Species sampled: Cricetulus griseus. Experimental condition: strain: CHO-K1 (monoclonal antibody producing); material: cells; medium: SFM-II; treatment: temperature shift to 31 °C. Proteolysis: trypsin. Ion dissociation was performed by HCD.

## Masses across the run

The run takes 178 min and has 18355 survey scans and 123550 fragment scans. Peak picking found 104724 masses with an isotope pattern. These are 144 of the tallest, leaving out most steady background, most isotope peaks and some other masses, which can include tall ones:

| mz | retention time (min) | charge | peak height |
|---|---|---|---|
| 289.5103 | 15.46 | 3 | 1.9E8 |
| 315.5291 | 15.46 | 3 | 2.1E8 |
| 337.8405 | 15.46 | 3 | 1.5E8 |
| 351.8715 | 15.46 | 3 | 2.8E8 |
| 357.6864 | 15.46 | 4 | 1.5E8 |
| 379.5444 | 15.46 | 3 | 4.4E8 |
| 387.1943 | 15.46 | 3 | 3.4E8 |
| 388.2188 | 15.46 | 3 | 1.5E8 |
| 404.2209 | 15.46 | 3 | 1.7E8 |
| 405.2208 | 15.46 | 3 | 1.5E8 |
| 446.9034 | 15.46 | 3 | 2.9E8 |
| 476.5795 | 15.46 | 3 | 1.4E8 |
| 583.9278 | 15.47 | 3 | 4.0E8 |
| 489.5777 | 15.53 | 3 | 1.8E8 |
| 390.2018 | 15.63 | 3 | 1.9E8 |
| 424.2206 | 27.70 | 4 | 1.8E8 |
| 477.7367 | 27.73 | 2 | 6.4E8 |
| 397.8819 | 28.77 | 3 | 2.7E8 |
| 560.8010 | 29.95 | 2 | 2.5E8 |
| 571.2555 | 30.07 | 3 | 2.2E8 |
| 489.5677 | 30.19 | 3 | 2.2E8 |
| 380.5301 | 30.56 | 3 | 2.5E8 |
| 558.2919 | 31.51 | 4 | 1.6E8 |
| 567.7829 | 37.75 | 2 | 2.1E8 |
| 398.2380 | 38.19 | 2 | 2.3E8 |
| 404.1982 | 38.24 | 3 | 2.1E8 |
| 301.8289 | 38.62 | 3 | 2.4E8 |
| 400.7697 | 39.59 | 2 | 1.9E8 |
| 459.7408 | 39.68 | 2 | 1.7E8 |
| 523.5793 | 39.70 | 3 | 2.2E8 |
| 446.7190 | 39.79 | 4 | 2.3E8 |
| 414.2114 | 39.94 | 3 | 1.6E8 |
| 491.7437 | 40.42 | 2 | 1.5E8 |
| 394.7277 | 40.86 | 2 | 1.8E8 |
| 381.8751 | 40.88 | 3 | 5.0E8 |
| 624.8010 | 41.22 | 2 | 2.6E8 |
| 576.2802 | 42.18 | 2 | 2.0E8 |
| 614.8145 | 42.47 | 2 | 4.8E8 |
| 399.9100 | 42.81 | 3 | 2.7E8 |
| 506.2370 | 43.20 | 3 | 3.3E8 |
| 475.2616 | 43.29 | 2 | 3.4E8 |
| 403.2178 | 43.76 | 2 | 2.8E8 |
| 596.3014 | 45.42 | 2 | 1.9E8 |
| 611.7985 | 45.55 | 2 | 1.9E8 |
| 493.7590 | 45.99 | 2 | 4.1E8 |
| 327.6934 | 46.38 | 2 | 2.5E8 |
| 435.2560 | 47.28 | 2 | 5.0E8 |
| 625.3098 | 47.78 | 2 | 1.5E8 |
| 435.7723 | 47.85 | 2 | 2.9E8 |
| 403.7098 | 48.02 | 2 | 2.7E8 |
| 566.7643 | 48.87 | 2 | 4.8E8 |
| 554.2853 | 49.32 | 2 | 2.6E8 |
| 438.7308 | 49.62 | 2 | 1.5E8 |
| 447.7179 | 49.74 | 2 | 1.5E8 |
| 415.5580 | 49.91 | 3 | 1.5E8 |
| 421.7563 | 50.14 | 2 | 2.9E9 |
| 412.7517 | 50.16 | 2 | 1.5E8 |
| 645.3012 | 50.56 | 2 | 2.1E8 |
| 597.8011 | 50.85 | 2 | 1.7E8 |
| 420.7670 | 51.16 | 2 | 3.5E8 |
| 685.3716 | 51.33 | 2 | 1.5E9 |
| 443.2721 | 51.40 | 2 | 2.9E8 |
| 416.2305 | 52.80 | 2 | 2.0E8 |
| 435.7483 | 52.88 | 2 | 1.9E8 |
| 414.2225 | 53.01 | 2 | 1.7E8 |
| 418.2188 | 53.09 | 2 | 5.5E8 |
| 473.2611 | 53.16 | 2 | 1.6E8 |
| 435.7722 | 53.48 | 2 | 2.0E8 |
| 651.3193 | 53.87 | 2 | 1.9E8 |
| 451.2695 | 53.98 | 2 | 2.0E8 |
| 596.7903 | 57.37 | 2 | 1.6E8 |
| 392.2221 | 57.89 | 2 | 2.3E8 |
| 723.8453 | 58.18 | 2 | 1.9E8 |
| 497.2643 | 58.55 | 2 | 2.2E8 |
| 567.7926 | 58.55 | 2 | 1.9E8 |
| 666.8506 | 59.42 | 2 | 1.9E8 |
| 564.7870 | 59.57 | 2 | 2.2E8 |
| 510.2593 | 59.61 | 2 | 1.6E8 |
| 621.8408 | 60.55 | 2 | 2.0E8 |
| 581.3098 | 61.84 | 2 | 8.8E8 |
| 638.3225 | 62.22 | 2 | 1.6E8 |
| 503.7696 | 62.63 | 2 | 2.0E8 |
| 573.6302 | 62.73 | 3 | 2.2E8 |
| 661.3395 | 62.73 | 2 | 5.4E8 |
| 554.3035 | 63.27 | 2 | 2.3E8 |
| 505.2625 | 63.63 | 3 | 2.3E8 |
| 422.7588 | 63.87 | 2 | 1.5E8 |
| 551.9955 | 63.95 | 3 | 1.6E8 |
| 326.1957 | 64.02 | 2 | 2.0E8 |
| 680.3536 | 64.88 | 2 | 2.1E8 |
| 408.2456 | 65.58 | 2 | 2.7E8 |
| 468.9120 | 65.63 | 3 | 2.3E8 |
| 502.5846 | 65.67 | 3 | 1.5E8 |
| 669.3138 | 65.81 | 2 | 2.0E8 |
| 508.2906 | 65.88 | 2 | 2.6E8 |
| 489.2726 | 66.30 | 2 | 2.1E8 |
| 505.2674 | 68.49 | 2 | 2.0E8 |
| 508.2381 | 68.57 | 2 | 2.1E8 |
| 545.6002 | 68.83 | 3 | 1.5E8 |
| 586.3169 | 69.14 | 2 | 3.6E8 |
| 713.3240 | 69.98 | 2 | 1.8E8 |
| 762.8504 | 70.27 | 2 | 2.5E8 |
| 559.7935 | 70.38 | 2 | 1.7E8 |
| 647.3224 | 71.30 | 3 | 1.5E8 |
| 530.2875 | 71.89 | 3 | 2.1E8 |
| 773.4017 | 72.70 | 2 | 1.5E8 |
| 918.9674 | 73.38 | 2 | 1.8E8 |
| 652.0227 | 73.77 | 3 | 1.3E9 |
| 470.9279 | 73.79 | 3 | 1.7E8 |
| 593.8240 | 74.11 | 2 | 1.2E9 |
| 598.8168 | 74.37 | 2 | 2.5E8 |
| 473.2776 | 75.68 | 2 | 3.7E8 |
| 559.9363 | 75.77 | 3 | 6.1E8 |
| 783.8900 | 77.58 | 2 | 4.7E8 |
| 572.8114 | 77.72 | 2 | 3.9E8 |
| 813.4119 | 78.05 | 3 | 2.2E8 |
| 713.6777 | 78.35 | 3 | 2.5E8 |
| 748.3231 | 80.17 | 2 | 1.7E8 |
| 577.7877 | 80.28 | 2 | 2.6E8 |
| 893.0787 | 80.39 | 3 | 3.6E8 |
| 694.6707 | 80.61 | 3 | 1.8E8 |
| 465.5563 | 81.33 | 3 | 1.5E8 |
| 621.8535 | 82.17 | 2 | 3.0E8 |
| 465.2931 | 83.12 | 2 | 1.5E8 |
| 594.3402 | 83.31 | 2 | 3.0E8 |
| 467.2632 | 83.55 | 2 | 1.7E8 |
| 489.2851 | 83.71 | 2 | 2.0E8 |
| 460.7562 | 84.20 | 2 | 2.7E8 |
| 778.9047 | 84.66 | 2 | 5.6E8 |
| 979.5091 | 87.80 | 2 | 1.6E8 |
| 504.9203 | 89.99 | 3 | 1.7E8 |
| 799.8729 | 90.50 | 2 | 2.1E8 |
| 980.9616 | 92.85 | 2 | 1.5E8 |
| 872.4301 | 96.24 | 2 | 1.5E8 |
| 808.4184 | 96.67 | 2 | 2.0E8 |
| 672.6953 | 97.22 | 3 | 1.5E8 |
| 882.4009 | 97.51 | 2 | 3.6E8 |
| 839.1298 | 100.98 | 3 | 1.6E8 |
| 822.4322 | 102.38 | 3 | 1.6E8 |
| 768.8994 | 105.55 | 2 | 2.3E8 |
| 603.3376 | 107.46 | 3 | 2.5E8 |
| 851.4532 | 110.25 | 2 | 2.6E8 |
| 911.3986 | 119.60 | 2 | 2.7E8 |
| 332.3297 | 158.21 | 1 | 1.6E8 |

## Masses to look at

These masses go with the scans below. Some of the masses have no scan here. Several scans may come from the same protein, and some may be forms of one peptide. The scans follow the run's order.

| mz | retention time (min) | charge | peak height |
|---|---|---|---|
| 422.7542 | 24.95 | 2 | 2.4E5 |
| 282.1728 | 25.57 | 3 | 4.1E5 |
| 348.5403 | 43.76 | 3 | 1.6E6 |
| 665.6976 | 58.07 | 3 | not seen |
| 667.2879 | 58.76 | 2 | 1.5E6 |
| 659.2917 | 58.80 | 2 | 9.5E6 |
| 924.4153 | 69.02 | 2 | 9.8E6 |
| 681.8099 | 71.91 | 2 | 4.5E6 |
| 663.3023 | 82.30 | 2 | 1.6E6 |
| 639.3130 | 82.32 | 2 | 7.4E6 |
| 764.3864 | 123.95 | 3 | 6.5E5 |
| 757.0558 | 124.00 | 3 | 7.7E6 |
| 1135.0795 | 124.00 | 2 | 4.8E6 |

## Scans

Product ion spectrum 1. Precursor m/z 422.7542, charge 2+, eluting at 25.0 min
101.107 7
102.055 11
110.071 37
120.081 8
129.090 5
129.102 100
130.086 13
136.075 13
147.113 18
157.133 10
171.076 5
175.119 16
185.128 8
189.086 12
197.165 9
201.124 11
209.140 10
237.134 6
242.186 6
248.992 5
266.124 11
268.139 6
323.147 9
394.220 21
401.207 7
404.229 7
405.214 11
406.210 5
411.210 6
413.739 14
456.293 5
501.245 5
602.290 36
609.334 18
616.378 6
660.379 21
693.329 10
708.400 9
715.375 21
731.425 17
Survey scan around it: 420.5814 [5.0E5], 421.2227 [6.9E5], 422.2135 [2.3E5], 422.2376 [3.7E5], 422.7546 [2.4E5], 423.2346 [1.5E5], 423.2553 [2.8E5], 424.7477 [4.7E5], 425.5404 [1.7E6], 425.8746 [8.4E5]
Identified fragments:
y(1) +K 147.113
y(5) 660.379
y(6) +A 731.425
b(2) +LA 185.128
y(1)-H2O 129.102
y(1)-NH3 130.086
a(2) 157.133
K immonium 101.107
Y immonium 136.075
Candidates:
1. LAYRPPK	high
Source protein: Cytochrome c1, heme protein, mitochondrial (LOC100766032, A0A8C2M4Y2)

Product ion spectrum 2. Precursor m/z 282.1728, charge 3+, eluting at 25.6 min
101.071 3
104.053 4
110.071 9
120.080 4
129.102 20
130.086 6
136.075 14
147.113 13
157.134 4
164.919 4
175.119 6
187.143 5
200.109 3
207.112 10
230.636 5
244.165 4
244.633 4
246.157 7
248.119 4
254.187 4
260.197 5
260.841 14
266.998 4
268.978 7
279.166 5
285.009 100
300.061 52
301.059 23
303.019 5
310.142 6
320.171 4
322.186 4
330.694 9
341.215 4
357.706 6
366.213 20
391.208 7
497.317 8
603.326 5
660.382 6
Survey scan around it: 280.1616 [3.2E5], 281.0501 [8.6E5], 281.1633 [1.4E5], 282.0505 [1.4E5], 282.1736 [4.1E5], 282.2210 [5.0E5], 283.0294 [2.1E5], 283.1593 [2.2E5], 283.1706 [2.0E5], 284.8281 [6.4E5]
Identified fragments:
y(1) +K 147.113
y(2) +P 244.165
y(3) +P 341.215
y(4) +R 497.317
y(5) +Y 660.382
y(5) 2+ 330.694
y(6) 2+ +A 366.213
y(1)-H2O 129.102
y(1)-NH3 130.086
a(2) 157.134
AYR internal 391.208
Y immonium 136.075
Candidates:
1. LAYRPPK	very high
Source protein: Cytochrome c1, heme protein, mitochondrial (LOC100766032, A0A8C2M4Y2)

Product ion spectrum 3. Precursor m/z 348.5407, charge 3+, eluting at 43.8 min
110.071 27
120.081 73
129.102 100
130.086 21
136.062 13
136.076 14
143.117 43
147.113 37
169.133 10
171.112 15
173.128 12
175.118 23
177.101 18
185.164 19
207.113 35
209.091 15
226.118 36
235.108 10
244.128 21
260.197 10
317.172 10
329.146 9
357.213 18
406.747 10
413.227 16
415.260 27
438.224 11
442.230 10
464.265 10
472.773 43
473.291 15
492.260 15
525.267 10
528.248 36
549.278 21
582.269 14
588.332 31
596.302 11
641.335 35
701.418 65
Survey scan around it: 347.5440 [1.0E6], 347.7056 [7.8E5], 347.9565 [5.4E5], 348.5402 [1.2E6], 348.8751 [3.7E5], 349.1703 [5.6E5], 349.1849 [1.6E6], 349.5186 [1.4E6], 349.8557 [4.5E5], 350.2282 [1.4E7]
Identified fragments:
y(1) +K 147.113
y(2) +I 260.197
y(5) +DVN 588.332
y(6) +L 701.418
y(7) 2+ +K 415.260
y(8) 2+ +D 472.773
y(1)-H2O 129.102
y(1)-NH3 130.086
y(3)-NH3 357.213
y(7)-NH3 2+ 406.747
y(8)-NH3 2+ 464.265
DVN internal 329.146
LDVN internal 442.230
Candidates:
1. VDKLDVNIK	very high
Source protein: Synaptosomal-associated protein 29 (Snap29, A0A8C2MKB7)

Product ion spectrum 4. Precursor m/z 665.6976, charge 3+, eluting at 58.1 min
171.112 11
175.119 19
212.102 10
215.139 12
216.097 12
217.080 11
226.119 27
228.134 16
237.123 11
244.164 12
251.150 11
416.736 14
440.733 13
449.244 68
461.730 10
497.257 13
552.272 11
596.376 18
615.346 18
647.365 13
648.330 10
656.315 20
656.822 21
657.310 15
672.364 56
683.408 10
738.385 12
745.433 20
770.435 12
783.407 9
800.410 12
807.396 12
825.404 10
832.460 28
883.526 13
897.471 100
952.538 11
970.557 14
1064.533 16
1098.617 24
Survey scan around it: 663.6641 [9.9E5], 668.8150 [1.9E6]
Identified fragments:
y(6) 615.346
y(7) +G 672.364
y(9) +PQ 897.471
y(9) 2+ 449.244
b(6) 596.376
b(7) +S 683.408
b(8) +S 770.435
b(9) +L 883.526
b(10) +S 970.557
b(11) +Q 1098.617
y(8)-NH3 783.407
y(9)-NH3 2+ 440.733
y(13)-NH3 2+ 648.330
b(10)-H2O 952.538
SQ internal 216.097
QP internal 226.119
Candidates:
1. SKGPLLSSLSQPQGPTAAQK	high

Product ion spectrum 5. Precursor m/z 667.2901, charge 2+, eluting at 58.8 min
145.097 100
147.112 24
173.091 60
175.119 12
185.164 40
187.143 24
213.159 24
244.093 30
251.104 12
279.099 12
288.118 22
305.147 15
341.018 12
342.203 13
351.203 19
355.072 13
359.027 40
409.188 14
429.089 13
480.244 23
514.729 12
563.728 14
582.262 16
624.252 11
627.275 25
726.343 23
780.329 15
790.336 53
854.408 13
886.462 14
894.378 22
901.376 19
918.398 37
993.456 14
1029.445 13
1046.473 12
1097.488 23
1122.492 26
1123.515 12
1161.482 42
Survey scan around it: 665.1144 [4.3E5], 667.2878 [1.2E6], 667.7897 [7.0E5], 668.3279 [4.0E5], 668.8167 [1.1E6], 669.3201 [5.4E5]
Identified fragments:
y(1) +K 147.112
y(3) +GF 351.203
y(4) +E 480.244
y(5) +M(+15.99) 627.275
y(6) +Y 790.336
y(7) +Q 918.398
y(9) +DQ 1161.482
b(2) +TA 173.091
b(3) +D 288.118
y(6)-CH4SO 726.343
y(7)-NH3 901.376
y(8)-H2O 2+ 514.729
y(9)-CH4SO 1097.488
a(2) 145.097
DQ internal 244.093
Candidates:
1. TADQQYM(+15.99)EGFK	very high
Source protein: Hsp90 co-chaperone Cdc37 (Cdc37, A0A9J7GWX8)

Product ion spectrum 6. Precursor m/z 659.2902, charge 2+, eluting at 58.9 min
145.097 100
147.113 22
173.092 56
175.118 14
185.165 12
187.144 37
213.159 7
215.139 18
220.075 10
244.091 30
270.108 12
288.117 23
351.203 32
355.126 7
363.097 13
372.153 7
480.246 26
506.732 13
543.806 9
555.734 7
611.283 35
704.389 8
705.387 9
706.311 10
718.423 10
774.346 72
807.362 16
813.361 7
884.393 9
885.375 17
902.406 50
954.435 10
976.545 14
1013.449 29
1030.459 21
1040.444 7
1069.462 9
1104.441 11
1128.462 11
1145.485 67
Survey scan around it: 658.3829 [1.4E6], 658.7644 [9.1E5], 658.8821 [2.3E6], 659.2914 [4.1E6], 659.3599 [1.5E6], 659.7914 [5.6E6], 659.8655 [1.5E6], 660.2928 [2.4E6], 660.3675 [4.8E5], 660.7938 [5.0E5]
Relative to scan 5, the neutral mass is about 16.00 Da lighter. The peaks in common include scan 5's b(2), b(3), y(1), y(3) and y(4). Shifted by that mass: scan 5's y(5) to 611.283, y(6) to 774.346, y(7) to 902.406, y(9) to 1145.485.
Identified fragments:
y(1) +K 147.113
y(3) +GF 351.203
y(4) +E 480.246
y(5) +M 611.283
y(6) +Y 774.346
y(7) +Q 902.406
y(8) +Q 1030.459
y(9) +D 1145.485
b(2) +TA 173.092
b(3) +D 288.117
y(7)-H2O 884.393
y(7)-NH3 885.375
y(8)-NH3 1013.449
y(8)-H2O 2+ 506.732
y(9)-NH3 1128.462
b(3)-H2O 270.108
a(2) 145.097
DQ internal 244.091
DQQ internal 372.153
Candidates:
1. TADQQYMEGFK	very high
Source protein: Hsp90 co-chaperone Cdc37 (Cdc37, A0A9J7GWX8)
Apparently also in the isolation window: C(+57.02)SDFTEEIC(+57.02)R [z=2] - y(1) 175.118, b(3) 363.097, y(6) 807.362, y(7) 954.435, y(8) 1069.462

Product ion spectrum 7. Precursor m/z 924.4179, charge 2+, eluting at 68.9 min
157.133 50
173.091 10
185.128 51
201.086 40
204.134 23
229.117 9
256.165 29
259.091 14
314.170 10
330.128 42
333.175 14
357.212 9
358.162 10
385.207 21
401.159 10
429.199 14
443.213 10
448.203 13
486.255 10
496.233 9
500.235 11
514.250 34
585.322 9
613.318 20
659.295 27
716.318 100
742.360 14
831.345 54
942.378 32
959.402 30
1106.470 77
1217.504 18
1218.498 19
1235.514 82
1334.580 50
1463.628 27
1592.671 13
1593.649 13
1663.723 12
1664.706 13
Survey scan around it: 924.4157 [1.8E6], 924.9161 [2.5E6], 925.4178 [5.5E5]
Identified fragments:
y(2) +GK 204.134
y(3) +E 333.175
y(4) +D 448.203
y(6) +PN 659.295
y(7) +G 716.318
y(8) +D 831.345
y(9) +Q 959.402
y(10) +F 1106.470
y(11) +E 1235.514
y(12) +V 1334.580
y(13) +E 1463.628
y(14) +E 1592.671
b(2) +AL 185.128
b(3) +A 256.165
b(4) +E 385.207
b(5) +E 514.250
b(6) +V 613.318
b(7) +E 742.360
y(9)-NH3 942.378
y(11)-H2O 1217.504
y(11)-NH3 1218.498
b(5)-H2O 496.233
a(2) 157.133
a(4) 357.212
a(5) 486.255
a(6) 585.322
AE-CO internal 173.091
AE internal 201.086
EV internal 229.117
EE internal 259.091
LAE internal 314.170
AEE internal 330.128
EEV internal 358.162
AEEV internal 429.199
LAEE internal 443.213
Candidates:
1. ALAEEVEFQDGPNDEGK	very high
Source protein: Cytochrome c1, heme protein, mitochondrial (LOC100766032, A0A8C2M4Y2)

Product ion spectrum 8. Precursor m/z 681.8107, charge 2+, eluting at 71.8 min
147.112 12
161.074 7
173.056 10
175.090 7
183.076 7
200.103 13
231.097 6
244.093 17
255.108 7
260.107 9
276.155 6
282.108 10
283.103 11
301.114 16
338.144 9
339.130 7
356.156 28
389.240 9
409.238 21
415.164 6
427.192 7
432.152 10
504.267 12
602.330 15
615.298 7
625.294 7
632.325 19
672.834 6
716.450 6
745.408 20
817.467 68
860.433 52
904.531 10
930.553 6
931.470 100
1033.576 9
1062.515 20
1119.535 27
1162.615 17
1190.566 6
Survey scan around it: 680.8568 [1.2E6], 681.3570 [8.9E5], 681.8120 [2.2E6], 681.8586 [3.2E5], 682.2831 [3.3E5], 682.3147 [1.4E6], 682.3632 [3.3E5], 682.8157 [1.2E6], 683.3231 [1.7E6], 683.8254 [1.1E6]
Identified fragments:
y(1) +K 147.112
y(2) +E 276.155
y(3) +L 389.240
y(4) +D 504.267
y(5) +Q 632.325
y(6) +I 745.408
y(7) +D 860.433
y(8) +A 931.470
y(9) +M 1062.515
y(10) +G 1119.535
y(11) +A 1190.566
b(2) +GD 173.056
b(3) +A 244.093
b(4) +G 301.114
b(5) +M 432.152
y(5)-NH3 615.298
b(4)-H2O 283.103
AGM internal 260.107
Candidates:
1. GDAGMADIQDLEK	very high
Source protein: Signal recognition particle receptor subunit beta (LOC100767241, A0A9J7JXU9)

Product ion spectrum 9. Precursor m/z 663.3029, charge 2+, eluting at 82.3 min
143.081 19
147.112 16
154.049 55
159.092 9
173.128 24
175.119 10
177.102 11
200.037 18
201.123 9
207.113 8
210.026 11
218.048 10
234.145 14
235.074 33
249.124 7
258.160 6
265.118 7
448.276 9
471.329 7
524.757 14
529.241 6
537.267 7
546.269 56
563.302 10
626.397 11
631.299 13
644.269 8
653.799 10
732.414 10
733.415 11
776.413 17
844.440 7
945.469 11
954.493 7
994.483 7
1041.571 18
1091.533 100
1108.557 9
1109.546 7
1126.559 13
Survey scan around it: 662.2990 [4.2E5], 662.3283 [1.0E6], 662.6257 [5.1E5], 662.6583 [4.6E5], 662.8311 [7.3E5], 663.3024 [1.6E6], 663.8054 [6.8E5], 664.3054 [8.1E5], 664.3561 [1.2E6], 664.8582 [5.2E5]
Identified fragments:
y(1) +K 147.112
y(2) +S 234.145
y(4) +TL 448.276
y(5) +D 563.302
y(7) +NV 776.413
y(8) +W(+31.99) 994.483
y(9) +P 1091.533
y(9) 2+ 546.269
b(2) +SM(+15.99) 235.074
y(9)-H2O 2+ 537.267
LS-CO internal 173.128
LS internal 201.123
PW(+31.99)NV internal 529.241
PW(+31.99)NVD internal 644.269
W immonium 159.092
Candidates:
1. SM(+15.99)PW(+31.99)NVDTLSK	high
Source protein: Hsp90 co-chaperone Cdc37 (Cdc37, A0A9J7GWX8)

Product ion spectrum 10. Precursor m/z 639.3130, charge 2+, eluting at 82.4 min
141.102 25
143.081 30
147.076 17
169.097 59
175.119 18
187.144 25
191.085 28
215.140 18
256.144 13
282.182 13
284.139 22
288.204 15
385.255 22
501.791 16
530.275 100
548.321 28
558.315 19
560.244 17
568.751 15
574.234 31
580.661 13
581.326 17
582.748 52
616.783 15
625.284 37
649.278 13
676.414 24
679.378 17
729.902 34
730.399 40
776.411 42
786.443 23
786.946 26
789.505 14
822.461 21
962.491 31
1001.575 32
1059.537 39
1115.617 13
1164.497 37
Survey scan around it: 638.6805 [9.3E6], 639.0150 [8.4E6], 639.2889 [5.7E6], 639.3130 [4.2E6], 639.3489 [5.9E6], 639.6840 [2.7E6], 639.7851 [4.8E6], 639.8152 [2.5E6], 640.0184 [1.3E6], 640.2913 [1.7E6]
Identified fragments:
y(7) 776.411
y(8) +W 962.491
y(9) +P 1059.537
y(9) 2+ 530.275
a(2) 191.085
Candidates:
1. SMPWNVDTLSK	high
Source protein: Hsp90 co-chaperone Cdc37 (Cdc37, A0A9J7GWX8)
Apparently also in the isolation window: SSPAITLENPDIKYPLR [z=3] - y(1) 175.119, y(2) 288.204, y(3) 385.255, y(4) 548.321, y(5) 676.414, y(8) 1001.575, y(9) 1115.617

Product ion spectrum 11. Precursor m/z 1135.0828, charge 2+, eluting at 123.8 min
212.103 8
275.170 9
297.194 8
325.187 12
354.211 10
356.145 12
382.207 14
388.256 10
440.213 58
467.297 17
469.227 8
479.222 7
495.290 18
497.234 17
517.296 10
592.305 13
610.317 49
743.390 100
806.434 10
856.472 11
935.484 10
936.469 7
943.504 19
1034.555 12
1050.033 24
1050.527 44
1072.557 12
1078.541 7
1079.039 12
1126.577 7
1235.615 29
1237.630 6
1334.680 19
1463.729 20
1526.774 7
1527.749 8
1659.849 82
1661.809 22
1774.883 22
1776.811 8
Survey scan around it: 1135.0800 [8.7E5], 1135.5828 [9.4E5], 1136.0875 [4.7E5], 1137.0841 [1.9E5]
Identified fragments:
y(2) +QK 275.170
y(3) +L 388.256
y(4) +E 517.296
y(6) +PE 743.390
y(7) +L 856.472
y(8) +S 943.504
y(9) +E 1072.557
y(10) +Y 1235.615
y(11) +V 1334.680
y(12) +E 1463.729
y(14) +PV 1659.849
y(15) +D 1774.883
y(19) 2+ 1050.033
y(20) 2+ +G 1078.541
b(4) 325.187
b(5) +G 382.207
b(6) +L 495.290
b(7) +D 610.317
b(9) +PV 806.434
b(10) +E 935.484
b(11) +V 1034.555
b(15) 1526.774
b(7)-H2O 592.305
a(4) 297.194
a(5) 354.211
a(6) 467.297
prec-NH3 2+ 1126.577
GPG internal 212.103
PEE internal 356.145
PGGLD internal 440.213
LPEE internal 469.227
y(19) 2+ M+1 1050.527
y(20) 2+ M+1 1079.039
Candidates:
1. LGPGGLDPVEVYESLPEELQK	very high
Source protein: Hsp90 co-chaperone Cdc37 (Cdc37, A0A9J7GWX8)

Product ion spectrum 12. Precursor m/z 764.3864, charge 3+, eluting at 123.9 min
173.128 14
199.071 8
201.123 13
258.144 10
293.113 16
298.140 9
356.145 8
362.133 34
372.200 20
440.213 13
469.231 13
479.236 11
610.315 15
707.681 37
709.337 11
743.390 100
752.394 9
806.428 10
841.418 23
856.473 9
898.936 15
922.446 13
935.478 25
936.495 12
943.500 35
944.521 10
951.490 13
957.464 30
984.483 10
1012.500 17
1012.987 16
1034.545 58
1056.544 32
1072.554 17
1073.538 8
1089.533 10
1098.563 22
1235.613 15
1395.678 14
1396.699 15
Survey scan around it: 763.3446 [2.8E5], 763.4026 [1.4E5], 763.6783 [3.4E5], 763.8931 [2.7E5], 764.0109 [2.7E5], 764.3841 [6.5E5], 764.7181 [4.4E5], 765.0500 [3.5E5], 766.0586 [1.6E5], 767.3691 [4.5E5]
Compared with scan 11, this peptide measures about 21.99 Da heavier. Recurring here: that scan's b(7), b(9), y(6), y(7), y(8), y(9) and y(10). Moved by the same mass, divided by the ion's charge: scan 11's b(10) to 957.464, b(11) to 1056.544, y(20) 2+ to 1089.533.
Identified fragments:
y(6) 743.390
y(6) 2+ 372.200
y(7) +L 856.473
y(8) +S 943.500
y(9) +E 1072.554
y(10) +Y 1235.613
y(14) 2+ 841.418
y(15) 2+ +D 898.936
y(18) 2+ +GGL 1012.500
y(19) 3+ +P 707.681
y(20) 2+ +G 1089.533
b(7) 610.315
b(9) +PV 806.428
b(10) +E(+21.98) 957.464
b(11) +V 1056.544
y(2)-NH3 258.144
SL-CO internal 173.128
SL internal 201.123
YE internal 293.113
PEE internal 356.145
PGGLD internal 440.213
LPEE internal 469.231
Candidates:
1. LGPGGLDPVEVYESLPEELQK + a sodium ion in place of a proton (+21.982 Da) (site open)	high
Source protein: Hsp90 co-chaperone Cdc37 (Cdc37, A0A9J7GWX8)

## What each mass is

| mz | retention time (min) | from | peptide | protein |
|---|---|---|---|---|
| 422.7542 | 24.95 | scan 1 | LAYRPPK | Cytochrome c1, heme protein, mitochondrial (A0A8C2M4Y2) |
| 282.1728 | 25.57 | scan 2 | LAYRPPK | Cytochrome c1, heme protein, mitochondrial (A0A8C2M4Y2) |
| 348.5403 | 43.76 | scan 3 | VDKLDVNIK | Snap29 |
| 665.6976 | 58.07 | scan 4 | SKGPLLSSLSQPQGPTAAQK | - |
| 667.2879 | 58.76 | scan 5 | TADQQYM(+15.99)EGFK | Cdc37 |
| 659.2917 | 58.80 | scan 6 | TADQQYMEGFK | Cdc37 |
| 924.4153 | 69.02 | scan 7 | ALAEEVEFQDGPNDEGK | Cytochrome c1, heme protein, mitochondrial (A0A8C2M4Y2) |
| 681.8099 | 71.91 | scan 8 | GDAGMADIQDLEK | Signal recognition particle receptor subunit beta (A0A9J7JXU9) |
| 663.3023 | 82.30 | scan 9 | SM(+15.99)PW(+31.99)NVDTLSK | Cdc37 |
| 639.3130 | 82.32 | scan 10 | SMPWNVDTLSK | Cdc37 |
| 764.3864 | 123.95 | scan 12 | LGPGGLDPVEVYESLPEELQK, carrying a sodium ion in place of a proton (+21.982 Da) at an undetermined site | Cdc37 |
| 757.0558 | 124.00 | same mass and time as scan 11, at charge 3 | LGPGGLDPVEVYESLPEELQK | Cdc37 |
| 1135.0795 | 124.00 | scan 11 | LGPGGLDPVEVYESLPEELQK | Cdc37 |

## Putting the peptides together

- Scans 1, 2 and 7: 2 peptides of Cytochrome c1, heme protein, mitochondrial (LOC100766032, A0A8C2M4Y2). These scans cover residues 147-163 and 319-325 of its 325 residues.
- Scans 5, 6, 9, 10, 11 and 12: 3 peptides of Hsp90 co-chaperone Cdc37 (Cdc37, A0A9J7GWX8). These scans cover residues 112-122, 293-303 and 337-357 of its 428 residues.